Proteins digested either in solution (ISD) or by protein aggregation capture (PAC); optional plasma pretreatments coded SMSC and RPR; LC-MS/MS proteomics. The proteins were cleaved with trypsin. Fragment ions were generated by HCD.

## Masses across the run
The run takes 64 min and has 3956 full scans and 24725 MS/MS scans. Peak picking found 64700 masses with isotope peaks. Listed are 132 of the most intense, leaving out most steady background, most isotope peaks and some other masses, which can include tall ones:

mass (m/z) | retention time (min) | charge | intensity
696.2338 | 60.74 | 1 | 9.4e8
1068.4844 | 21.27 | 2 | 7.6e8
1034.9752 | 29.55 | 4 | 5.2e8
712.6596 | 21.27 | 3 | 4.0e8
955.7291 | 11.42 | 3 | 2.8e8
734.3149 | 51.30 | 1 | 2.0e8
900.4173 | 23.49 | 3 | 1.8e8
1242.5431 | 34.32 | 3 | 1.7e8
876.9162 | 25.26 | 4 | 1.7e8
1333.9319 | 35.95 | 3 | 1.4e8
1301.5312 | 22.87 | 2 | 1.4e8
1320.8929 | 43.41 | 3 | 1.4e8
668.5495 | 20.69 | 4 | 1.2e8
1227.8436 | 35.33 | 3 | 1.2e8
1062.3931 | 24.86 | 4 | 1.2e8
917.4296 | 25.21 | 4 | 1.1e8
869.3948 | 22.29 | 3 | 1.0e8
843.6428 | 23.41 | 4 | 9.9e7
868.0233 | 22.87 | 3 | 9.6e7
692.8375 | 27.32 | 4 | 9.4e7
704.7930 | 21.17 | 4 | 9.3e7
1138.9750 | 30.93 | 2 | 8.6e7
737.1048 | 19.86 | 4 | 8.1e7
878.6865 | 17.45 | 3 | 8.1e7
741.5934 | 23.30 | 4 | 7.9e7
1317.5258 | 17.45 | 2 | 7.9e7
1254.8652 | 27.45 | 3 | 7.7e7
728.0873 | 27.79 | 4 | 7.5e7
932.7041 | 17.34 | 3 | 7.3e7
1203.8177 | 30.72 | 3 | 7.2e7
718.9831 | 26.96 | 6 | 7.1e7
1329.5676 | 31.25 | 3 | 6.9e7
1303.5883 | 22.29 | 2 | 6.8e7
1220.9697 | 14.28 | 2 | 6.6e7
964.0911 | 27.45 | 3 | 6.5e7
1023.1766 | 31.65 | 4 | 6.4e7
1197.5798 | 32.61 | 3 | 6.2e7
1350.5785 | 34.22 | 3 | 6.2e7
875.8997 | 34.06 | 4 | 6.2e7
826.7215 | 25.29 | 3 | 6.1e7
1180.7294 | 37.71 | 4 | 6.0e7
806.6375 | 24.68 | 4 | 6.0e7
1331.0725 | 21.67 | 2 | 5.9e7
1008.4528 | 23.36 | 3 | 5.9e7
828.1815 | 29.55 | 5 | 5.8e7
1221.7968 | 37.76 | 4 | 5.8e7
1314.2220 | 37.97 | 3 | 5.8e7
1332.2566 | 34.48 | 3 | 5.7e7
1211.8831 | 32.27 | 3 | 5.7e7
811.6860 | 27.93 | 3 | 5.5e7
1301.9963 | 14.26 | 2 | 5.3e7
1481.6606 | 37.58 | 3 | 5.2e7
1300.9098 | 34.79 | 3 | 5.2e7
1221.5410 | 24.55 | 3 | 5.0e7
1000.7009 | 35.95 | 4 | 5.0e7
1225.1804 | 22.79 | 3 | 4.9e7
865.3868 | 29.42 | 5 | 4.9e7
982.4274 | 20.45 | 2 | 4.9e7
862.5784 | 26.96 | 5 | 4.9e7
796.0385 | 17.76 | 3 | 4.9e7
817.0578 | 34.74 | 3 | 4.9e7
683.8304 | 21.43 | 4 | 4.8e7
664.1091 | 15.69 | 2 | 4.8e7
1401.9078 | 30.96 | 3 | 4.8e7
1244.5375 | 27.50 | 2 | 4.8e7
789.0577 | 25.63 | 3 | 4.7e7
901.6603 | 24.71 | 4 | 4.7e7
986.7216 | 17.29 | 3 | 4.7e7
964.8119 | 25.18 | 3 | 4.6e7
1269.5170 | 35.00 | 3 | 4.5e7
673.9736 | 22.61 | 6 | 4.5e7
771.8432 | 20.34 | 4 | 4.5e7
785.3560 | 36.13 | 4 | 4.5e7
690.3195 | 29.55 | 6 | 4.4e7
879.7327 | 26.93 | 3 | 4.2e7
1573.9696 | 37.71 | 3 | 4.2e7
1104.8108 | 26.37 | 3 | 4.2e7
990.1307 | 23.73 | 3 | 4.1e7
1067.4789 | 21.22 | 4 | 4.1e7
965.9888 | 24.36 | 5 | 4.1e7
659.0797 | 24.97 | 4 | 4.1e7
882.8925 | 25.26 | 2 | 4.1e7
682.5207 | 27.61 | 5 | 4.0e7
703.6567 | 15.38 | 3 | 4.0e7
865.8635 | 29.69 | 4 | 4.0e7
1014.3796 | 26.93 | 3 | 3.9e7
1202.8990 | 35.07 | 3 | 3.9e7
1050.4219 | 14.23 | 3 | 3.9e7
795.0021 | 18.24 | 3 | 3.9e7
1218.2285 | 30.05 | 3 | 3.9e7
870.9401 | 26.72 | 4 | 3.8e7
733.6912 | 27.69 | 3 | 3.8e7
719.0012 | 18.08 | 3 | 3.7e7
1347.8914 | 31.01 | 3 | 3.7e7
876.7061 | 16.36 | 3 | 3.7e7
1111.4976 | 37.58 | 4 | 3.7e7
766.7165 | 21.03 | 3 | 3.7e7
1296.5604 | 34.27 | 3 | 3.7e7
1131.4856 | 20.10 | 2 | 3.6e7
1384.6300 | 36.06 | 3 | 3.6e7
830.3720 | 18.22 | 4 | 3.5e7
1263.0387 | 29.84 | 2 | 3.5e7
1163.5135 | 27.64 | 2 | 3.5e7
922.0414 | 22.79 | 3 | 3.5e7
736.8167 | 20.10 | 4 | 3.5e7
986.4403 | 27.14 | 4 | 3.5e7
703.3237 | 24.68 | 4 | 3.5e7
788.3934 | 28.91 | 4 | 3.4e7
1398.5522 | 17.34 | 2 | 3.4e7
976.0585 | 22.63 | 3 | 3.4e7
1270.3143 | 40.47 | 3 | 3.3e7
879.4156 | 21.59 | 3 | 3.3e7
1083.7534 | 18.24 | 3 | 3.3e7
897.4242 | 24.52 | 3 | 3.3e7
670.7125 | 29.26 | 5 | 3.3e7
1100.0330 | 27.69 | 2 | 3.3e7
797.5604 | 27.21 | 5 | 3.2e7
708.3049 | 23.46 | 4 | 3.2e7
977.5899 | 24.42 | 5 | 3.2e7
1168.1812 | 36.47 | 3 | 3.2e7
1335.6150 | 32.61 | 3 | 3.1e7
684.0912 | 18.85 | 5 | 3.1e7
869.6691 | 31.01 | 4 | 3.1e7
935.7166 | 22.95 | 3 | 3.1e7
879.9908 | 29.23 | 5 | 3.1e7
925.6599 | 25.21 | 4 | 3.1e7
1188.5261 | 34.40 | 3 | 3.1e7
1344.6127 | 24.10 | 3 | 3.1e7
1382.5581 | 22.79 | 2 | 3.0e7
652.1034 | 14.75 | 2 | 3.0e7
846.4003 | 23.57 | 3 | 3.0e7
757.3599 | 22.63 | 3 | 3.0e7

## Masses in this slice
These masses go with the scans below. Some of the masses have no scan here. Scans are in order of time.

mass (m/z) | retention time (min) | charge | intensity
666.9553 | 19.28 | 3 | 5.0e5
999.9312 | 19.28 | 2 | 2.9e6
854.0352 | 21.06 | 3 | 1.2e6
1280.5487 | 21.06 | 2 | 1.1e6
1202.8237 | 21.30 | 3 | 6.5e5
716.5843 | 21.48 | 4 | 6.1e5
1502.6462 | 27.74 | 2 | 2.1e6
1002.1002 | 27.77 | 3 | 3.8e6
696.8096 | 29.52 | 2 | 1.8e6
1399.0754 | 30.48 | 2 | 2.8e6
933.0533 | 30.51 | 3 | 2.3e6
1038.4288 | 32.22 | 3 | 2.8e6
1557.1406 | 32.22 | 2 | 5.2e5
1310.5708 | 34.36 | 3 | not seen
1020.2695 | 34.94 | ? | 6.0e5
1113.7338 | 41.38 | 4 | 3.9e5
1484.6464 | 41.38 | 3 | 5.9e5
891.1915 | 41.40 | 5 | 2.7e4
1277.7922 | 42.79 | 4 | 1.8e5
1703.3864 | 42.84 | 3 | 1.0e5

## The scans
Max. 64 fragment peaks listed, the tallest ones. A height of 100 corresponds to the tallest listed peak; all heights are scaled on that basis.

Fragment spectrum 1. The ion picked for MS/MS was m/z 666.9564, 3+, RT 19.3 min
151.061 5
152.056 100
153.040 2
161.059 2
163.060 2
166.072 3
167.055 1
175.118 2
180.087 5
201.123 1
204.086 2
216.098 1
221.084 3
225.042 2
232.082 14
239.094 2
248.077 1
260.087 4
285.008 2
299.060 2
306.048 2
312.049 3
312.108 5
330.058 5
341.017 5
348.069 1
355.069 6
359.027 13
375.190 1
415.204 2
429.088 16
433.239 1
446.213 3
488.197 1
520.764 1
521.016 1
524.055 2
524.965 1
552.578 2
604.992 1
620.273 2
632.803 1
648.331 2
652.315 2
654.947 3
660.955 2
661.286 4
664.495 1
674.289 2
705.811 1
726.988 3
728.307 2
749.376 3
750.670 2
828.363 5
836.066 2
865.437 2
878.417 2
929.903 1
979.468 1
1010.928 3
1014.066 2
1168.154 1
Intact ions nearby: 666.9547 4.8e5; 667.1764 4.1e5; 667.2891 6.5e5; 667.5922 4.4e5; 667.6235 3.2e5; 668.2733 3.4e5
Candidate: SGDLDSC[Carbamidomethyl]PSTTETSQNTAK, 90%
Peak labels: 201.123 [y2-NH3]; 260.087 [b3]; 375.190 [y7^2]; 433.239 [y4]; 488.197 [b5]; 632.803 [y12^2]; 648.331 [y6]; 660.955 [parent-H2O^3]; 661.286 [parent-H2O^3 M+1]; 749.376 [y7]; 878.417 [y8]; 979.468 [y9]

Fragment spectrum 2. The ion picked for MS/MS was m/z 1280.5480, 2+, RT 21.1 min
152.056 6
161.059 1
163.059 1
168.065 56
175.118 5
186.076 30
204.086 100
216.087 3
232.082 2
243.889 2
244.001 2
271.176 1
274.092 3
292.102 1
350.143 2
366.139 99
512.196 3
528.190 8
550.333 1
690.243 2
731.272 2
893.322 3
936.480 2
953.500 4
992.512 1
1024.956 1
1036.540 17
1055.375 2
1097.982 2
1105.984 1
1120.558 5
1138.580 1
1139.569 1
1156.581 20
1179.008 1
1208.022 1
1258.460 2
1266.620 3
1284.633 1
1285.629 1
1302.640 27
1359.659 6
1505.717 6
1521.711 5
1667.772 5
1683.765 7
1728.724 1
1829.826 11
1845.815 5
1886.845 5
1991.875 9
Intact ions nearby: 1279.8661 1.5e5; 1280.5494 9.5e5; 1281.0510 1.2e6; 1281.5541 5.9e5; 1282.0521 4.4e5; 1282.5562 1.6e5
Candidate: NTTSYVLR carrying about 1607 Da of N-glycan of unsettled composition, 90%
Peak labels: 168.065 [HexNAc-2H2O]; 175.118 [y1]; 186.076 [HexNAc-H2O]; 204.086 [HexNAc]; 271.176 [y2-NH3]; 366.139 [HexHexNAc]; 512.196 [HexHexNAcFuc]; 528.190 [Hex2HexNAc]; 550.333 [y4]; 953.500 [Y0]; 1156.581 [Y1]; 1302.640 [Y1+Fuc]; 1359.659 [Y2]; 1505.717 [Y2+Fuc]; 1521.711 [Y3]; 1683.765 [Y4]; 1845.815 [Y5]

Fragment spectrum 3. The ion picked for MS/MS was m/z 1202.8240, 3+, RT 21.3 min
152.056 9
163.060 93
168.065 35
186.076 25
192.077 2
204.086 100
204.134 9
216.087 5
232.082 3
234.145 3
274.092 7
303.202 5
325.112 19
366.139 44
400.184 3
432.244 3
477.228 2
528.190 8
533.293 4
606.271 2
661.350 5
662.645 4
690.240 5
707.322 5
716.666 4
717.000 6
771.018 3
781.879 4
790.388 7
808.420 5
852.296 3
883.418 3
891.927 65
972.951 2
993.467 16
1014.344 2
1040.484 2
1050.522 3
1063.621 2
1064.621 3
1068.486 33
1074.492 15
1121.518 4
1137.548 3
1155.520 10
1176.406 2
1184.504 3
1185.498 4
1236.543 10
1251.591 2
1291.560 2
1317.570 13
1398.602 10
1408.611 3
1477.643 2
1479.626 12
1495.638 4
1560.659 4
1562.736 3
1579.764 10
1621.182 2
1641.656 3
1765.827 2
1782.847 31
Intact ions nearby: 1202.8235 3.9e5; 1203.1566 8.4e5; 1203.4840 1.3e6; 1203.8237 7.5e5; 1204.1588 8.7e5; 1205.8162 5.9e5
Candidate: LTNNSNQFQTEVGK, glycosylated (about 2027 Da of glycan, composition uncertain), 90%
Peak labels: 168.065 [HexNAc-2H2O]; 186.076 [HexNAc-H2O]; 204.086 [HexNAc]; 204.134 [y2]; 303.202 [y3]; 366.139 [HexHexNAc]; 432.244 [y4]; 528.190 [Hex2HexNAc]; 533.293 [y5]; 661.350 [y6]; 662.645 [Y2^3]; 716.666 [Y3^3]; 717.000 [Y3^3 M+1]; 790.388 [Y0^2]; 808.420 [y7]; 891.927 [Y1^2]; 993.467 [Y2^2]; 1050.522 [y9]; 1074.492 [Y3^2]; 1137.548 [y10]; 1155.520 [Y4^2]; 1236.543 [Y5^2]; 1251.591 [y11]; 1579.764 [Y0]; 1782.847 [Y1]

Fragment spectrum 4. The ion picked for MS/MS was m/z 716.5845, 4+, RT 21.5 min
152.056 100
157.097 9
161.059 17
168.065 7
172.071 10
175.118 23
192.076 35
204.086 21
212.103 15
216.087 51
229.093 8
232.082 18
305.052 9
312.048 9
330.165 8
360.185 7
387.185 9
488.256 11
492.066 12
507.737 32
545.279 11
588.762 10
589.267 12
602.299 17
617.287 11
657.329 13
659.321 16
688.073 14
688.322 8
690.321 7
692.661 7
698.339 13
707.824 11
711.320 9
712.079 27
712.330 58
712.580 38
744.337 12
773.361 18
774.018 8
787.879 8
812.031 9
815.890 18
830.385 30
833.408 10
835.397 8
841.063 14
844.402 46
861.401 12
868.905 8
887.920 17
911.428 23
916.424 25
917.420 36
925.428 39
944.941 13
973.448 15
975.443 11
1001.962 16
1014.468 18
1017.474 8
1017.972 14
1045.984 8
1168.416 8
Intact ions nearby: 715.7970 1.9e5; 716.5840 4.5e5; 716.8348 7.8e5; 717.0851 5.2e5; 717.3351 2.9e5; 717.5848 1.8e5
Candidate: GPPGPVGPPGSNGPVGEP[Oxidation]GPEGP[Oxidation]AGNDGTPGR, 20% / GPPGPVGPP[Oxidation]GSNGPVGEPGPEGP[Oxidation]AGNDGTPGR, 10% / anything else, 70%
The site of the modification is ambiguous.
Peak labels (top candidate): 175.118 [y1]; 387.185 [y8^2]; 507.737 [y11^2]; 602.299 [y6]; 698.339 [y7-H2O]; 712.079 [parent-H2O^4]; 712.330 [parent-NH3^4]; 712.580 [parent-NH3^4 M+1]; 773.361 [y8]; 844.402 [y9]; 887.920 [y19-H2O^2]; 916.424 [y20-H2O^2]; 925.428 [y20^2]; 973.448 [y21-H2O^2]; 1014.468 [y11]; 1045.984 [y23-NH3^2]

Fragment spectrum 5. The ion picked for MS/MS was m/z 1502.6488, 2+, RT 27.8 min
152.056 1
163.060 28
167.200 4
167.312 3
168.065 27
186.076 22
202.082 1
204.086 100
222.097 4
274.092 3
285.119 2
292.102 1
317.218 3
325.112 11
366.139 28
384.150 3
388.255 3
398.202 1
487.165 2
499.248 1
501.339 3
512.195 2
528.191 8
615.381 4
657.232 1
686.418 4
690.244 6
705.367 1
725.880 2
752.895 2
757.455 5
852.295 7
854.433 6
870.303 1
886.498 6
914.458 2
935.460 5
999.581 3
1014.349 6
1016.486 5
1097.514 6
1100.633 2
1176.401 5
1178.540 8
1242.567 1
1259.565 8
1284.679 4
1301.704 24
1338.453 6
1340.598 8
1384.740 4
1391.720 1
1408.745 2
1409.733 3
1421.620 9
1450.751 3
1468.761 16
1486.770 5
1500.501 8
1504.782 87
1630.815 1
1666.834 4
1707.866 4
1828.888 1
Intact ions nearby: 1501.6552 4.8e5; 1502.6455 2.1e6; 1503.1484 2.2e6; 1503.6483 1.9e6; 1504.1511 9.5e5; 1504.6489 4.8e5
Candidate: NSTIEAANLAGLK with an N-glycan of about 1703 Da, composition not settled, 90%
Peak labels: 168.065 [HexNAc-2H2O]; 186.076 [HexNAc-H2O]; 202.082 [b2]; 204.086 [HexNAc]; 285.119 [b3-H2O]; 317.218 [y3]; 366.139 [HexHexNAc]; 388.255 [y4]; 398.202 [b4-H2O]; 501.339 [y5]; 528.191 [Hex2HexNAc]; 615.381 [y6]; 686.418 [y7]; 752.895 [Y1^2]; 757.455 [y8]; 854.433 [Y2^2]; 886.498 [y9]; 914.458 [b9]; 935.460 [Y3^2]; 999.581 [y10]; 1016.486 [Y4^2]; 1097.514 [Y5^2]; 1100.633 [y11]; 1301.704 [Y0]; 1504.782 [Y1]; 1707.866 [Y2]

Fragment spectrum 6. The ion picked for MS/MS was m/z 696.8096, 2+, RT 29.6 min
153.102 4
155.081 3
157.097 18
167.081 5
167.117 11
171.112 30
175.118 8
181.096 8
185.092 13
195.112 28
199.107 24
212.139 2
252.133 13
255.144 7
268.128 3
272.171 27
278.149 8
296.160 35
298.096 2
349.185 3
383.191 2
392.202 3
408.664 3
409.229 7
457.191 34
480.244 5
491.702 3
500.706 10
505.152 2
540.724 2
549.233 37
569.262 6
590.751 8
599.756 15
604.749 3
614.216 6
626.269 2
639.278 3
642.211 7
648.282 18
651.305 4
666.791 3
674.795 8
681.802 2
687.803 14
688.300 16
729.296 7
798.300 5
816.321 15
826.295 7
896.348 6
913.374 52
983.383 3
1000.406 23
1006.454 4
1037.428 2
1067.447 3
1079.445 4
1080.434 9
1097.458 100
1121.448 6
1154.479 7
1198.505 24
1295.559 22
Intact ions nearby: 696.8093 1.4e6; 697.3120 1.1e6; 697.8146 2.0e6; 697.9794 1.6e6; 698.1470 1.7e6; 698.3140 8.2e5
Candidate: PPTPSPSC[Carbamidomethyl]C[Carbamidomethyl]HPR, 99%
Peak labels: 157.097 [PS-CO internal]; 167.081 [PS-H2O internal]; 167.117 [a2]; 171.112 [PT-CO internal]; 175.118 [y1]; 181.096 [PT-H2O internal]; 185.092 [PS internal]; 195.112 [b2]; 199.107 [PT internal]; 255.144 [y2-NH3]; 272.171 [y2]; 278.149 [b3-H2O]; 296.160 [b3]; 298.096 [C[Carbamidomethyl]H internal]; 383.191 [PTPS internal]; 392.202 [y3-NH3]; 408.664 [y6^2]; 409.229 [y3]; 457.191 [y7^2]; 480.244 [b5]; 491.702 [y8-H2O^2]; 500.706 [y8^2]; 505.152 [PSC[Carbamidomethyl]C[Carbamidomethyl] internal]; 540.724 [y9-NH3^2]; 549.233 [y9^2]; 569.262 [y4]; 590.751 [y10-H2O^2]; 599.756 [y10^2]; 639.278 [y11-H2O^2]; 642.211 [PSC[Carbamidomethyl]C[Carbamidomethyl]H internal]; 648.282 [y11^2]; 687.803 [parent-H2O^2]; 688.300 [parent-NH3^2]; 729.296 [y5]; 816.321 [y6]; 896.348 [y7-NH3]; 913.374 [y7]; 983.383 [y8-NH3]; 1000.406 [y8]; 1079.445 [y9-H2O]; 1080.434 [y9-NH3]; 1097.458 [y9]; 1121.448 [b10]; 1198.505 [y10]; 1295.559 [y11]

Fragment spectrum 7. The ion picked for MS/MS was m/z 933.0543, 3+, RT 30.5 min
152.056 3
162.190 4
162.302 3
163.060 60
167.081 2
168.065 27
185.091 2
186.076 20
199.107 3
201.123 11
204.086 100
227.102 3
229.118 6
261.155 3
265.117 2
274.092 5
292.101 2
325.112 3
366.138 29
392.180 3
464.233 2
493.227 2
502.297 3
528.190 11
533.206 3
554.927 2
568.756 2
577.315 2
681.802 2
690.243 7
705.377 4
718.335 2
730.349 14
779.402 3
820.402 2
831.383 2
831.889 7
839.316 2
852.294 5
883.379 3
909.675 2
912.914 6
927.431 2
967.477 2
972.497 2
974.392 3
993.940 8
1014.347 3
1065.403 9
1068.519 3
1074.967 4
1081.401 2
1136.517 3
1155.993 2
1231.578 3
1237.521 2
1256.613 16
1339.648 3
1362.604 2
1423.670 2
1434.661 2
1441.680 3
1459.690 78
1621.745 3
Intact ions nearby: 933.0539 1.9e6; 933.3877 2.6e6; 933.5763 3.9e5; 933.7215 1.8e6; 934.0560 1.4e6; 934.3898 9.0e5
Candidate: DIYTFDGALNK with an N-glycan of about 1541 Da, composition not settled, 90%
Peak labels: 168.065 [HexNAc-2H2O]; 186.076 [HexNAc-H2O]; 201.123 [a2]; 204.086 [HexNAc]; 229.118 [b2]; 261.155 [y2]; 265.117 [YT internal]; 366.138 [HexHexNAc]; 392.180 [b3]; 493.227 [b4]; 502.297 [y5]; 528.190 [Hex2HexNAc]; 554.927 [Y2^3]; 730.349 [Y1^2]; 831.889 [Y2^2]; 883.379 [b8]; 912.914 [Y3^2]; 993.940 [Y4^2]; 1074.967 [Y5^2]; 1256.613 [Y0]; 1459.690 [Y1]

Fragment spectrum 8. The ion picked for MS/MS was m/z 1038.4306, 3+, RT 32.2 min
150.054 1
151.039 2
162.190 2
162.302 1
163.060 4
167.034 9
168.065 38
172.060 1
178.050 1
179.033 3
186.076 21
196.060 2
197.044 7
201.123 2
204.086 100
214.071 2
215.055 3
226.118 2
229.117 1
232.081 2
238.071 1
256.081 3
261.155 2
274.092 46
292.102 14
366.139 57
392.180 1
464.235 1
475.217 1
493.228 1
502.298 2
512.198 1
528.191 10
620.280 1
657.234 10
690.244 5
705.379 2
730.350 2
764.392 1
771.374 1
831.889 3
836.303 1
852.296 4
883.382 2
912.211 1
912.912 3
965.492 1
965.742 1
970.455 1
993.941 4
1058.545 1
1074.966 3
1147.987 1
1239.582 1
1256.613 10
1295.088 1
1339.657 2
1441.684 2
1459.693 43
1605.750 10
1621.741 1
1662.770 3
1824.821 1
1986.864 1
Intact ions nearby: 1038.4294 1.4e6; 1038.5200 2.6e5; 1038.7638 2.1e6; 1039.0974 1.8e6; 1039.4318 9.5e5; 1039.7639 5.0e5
Candidate: DIYTFDGALN[Glycan:HexNAc3Hex5Fuc1NeuAc1]K, 90%
Peak labels: 168.065 [HexNAc-2H2O]; 186.076 [HexNAc-H2O]; 201.123 [a2]; 204.086 [HexNAc]; 229.117 [b2]; 261.155 [y2]; 274.092 [NeuAc-H2O]; 292.102 [NeuAc]; 366.139 [HexHexNAc]; 392.180 [b3]; 475.217 [b4-H2O]; 493.228 [b4]; 502.298 [y5]; 512.198 [HexHexNAcFuc]; 528.191 [Hex2HexNAc]; 657.234 [HexHexNAcNeuAc]; 730.350 [Y1^2]; 764.392 [y7]; 831.889 [Y2^2]; 883.382 [b8]; 912.912 [Y3^2]; 993.941 [Y4^2]; 1074.966 [Y5^2]; 1256.613 [Y0]; 1459.693 [Y1]; 1605.750 [Y1+Fuc]; 1662.770 [Y2]; 1824.821 [Y3]; 1986.864 [Y4]

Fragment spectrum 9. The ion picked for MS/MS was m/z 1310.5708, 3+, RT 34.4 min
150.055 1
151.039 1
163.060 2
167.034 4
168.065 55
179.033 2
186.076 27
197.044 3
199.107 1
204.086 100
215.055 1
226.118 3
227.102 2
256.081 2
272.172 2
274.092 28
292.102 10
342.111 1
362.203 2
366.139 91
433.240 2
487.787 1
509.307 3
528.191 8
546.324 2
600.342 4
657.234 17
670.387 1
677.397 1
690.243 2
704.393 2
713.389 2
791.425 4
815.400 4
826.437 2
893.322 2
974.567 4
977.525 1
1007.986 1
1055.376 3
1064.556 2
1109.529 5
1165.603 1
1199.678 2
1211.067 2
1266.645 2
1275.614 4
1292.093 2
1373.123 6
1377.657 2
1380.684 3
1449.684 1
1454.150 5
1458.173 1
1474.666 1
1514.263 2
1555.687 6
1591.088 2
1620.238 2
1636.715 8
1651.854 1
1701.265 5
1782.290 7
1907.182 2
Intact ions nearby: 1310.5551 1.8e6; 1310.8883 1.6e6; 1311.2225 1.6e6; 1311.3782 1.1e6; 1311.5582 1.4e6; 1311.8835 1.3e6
Candidate: VIDFNC[Carbamidomethyl]TTSSVSSALANTK with an N-glycan of about 1915 Da, composition not settled, 90%
Peak labels: 168.065 [HexNAc-2H2O]; 186.076 [HexNAc-H2O]; 204.086 [HexNAc]; 362.203 [y3]; 366.139 [HexHexNAc]; 433.240 [y4]; 528.191 [Hex2HexNAc]; 546.324 [y5]; 704.393 [y7]; 791.425 [y8]; 977.525 [y10]; 1007.986 [Y0^2]; 1064.556 [y11]; 1109.529 [Y1^2]; 1165.603 [y12]; 1211.067 [Y2^2]; 1266.645 [y13]; 1292.093 [Y3^2]; 1373.123 [Y4^2]; 1454.150 [Y5^2]

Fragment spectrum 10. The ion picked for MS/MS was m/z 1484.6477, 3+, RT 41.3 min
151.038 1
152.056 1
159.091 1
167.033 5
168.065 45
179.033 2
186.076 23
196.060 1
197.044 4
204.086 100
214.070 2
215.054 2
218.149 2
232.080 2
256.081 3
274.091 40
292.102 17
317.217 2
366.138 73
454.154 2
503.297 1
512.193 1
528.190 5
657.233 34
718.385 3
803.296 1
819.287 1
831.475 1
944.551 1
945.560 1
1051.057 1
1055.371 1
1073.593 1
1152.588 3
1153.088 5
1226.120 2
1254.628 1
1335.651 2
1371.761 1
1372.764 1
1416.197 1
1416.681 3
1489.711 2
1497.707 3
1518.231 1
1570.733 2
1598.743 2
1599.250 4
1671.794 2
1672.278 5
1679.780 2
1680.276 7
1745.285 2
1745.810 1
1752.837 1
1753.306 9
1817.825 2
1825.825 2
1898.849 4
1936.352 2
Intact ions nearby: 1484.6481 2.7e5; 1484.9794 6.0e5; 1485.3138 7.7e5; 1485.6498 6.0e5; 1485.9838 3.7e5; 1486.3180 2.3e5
Candidate: VLSN[Glycan:HexNAc4Hex5Fuc1NeuAc2]NSDANLELINTWVAK, 90%
Peak labels: 159.091 [immonium W]; 168.065 [HexNAc-2H2O]; 186.076 [HexNAc-H2O]; 204.086 [HexNAc]; 218.149 [y2]; 274.091 [NeuAc-H2O]; 292.102 [NeuAc]; 317.217 [y3]; 366.138 [HexHexNAc]; 503.297 [y4]; 512.193 [HexHexNAcFuc]; 528.190 [Hex2HexNAc]; 657.233 [HexHexNAcNeuAc]; 718.385 [y6]; 831.475 [y7]; 944.551 [y8]; 945.560 [y8 M+1]; 1051.057 [Y0^2]; 1073.593 [y9]; 1152.588 [Y1^2]; 1153.088 [Y1^2 M+1]; 1371.761 [y12]; 1372.764 [y12 M+1]

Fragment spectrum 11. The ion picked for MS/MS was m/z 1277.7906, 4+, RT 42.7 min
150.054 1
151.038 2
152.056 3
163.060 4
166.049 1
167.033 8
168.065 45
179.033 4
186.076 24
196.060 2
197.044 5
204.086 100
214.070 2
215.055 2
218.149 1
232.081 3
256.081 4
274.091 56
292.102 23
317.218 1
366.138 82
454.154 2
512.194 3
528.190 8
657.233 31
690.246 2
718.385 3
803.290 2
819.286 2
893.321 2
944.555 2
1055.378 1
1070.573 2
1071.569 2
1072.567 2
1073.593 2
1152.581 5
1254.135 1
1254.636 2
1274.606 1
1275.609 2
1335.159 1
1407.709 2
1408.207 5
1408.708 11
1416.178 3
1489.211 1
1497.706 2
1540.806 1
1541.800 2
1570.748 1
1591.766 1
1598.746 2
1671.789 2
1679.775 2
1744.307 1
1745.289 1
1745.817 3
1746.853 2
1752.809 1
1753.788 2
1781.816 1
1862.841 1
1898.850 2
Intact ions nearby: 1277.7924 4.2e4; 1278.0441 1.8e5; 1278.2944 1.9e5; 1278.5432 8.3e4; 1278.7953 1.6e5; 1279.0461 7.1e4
Candidate: VLSN[Glycan:HexNAc5Hex6Fuc1NeuAc3]NSDANLELINTWVAK, 90%
Peak labels: 168.065 [HexNAc-2H2O]; 186.076 [HexNAc-H2O]; 204.086 [HexNAc]; 218.149 [y2]; 274.091 [NeuAc-H2O]; 292.102 [NeuAc]; 317.218 [y3]; 366.138 [HexHexNAc]; 512.194 [HexHexNAcFuc]; 528.190 [Hex2HexNAc]; 657.233 [HexHexNAcNeuAc]; 718.385 [y6]; 944.555 [y8]; 1073.593 [y9]; 1152.581 [Y1^2]; 1254.135 [Y2^2]; 1254.636 [Y2^2 M+1]; 1335.159 [Y3^2]; 1416.178 [Y4^2]

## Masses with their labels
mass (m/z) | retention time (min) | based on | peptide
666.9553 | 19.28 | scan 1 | SGDLDSC[Carbamidomethyl]PSTTETSQNTAK
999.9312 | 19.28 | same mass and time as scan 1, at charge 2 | SGDLDSC[Carbamidomethyl]PSTTETSQNTAK
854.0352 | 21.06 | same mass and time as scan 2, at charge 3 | NTTSYVLR carrying about 1607 Da of N-glycan of unsettled composition
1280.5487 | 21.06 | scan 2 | NTTSYVLR plus an N-glycan near 1607 Da; its composition is open
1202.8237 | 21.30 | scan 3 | LTNNSNQFQTEVGK carrying about 2027 Da of N-glycan of unsettled composition
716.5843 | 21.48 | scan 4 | GPPGPVGPPGSNGPVGEP[Oxidation]GPEGP[Oxidation]AGNDGTPGR (only a guess)
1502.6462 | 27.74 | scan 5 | NSTIEAANLAGLK plus an N-glycan near 1703 Da; its composition is open
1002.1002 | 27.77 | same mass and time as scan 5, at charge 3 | NSTIEAANLAGLK plus an N-glycan near 1703 Da; its composition is open
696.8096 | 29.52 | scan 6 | PPTPSPSC[Carbamidomethyl]C[Carbamidomethyl]HPR
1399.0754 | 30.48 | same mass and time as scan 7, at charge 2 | DIYTFDGALNK with an N-glycan of about 1541 Da, composition not settled
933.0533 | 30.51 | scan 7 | DIYTFDGALNK, glycosylated (about 1541 Da of glycan, composition uncertain)
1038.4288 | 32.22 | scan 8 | DIYTFDGALN[Glycan:HexNAc3Hex5Fuc1NeuAc1]K
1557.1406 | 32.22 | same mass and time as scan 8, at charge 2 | DIYTFDGALN[Glycan:HexNAc3Hex5Fuc1NeuAc1]K
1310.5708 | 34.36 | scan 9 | VIDFNC[Carbamidomethyl]TTSSVSSALANTK plus an N-glycan near 1915 Da; its composition is open
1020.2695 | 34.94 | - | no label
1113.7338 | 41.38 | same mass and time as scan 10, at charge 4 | VLSN[Glycan:HexNAc4Hex5Fuc1NeuAc2]NSDANLELINTWVAK
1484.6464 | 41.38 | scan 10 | VLSN[Glycan:HexNAc4Hex5Fuc1NeuAc2]NSDANLELINTWVAK
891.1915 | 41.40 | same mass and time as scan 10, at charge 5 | VLSN[Glycan:HexNAc4Hex5Fuc1NeuAc2]NSDANLELINTWVAK
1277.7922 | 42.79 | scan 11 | VLSN[Glycan:HexNAc5Hex6Fuc1NeuAc3]NSDANLELINTWVAK
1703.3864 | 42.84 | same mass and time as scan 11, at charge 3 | VLSN[Glycan:HexNAc5Hex6Fuc1NeuAc3]NSDANLELINTWVAK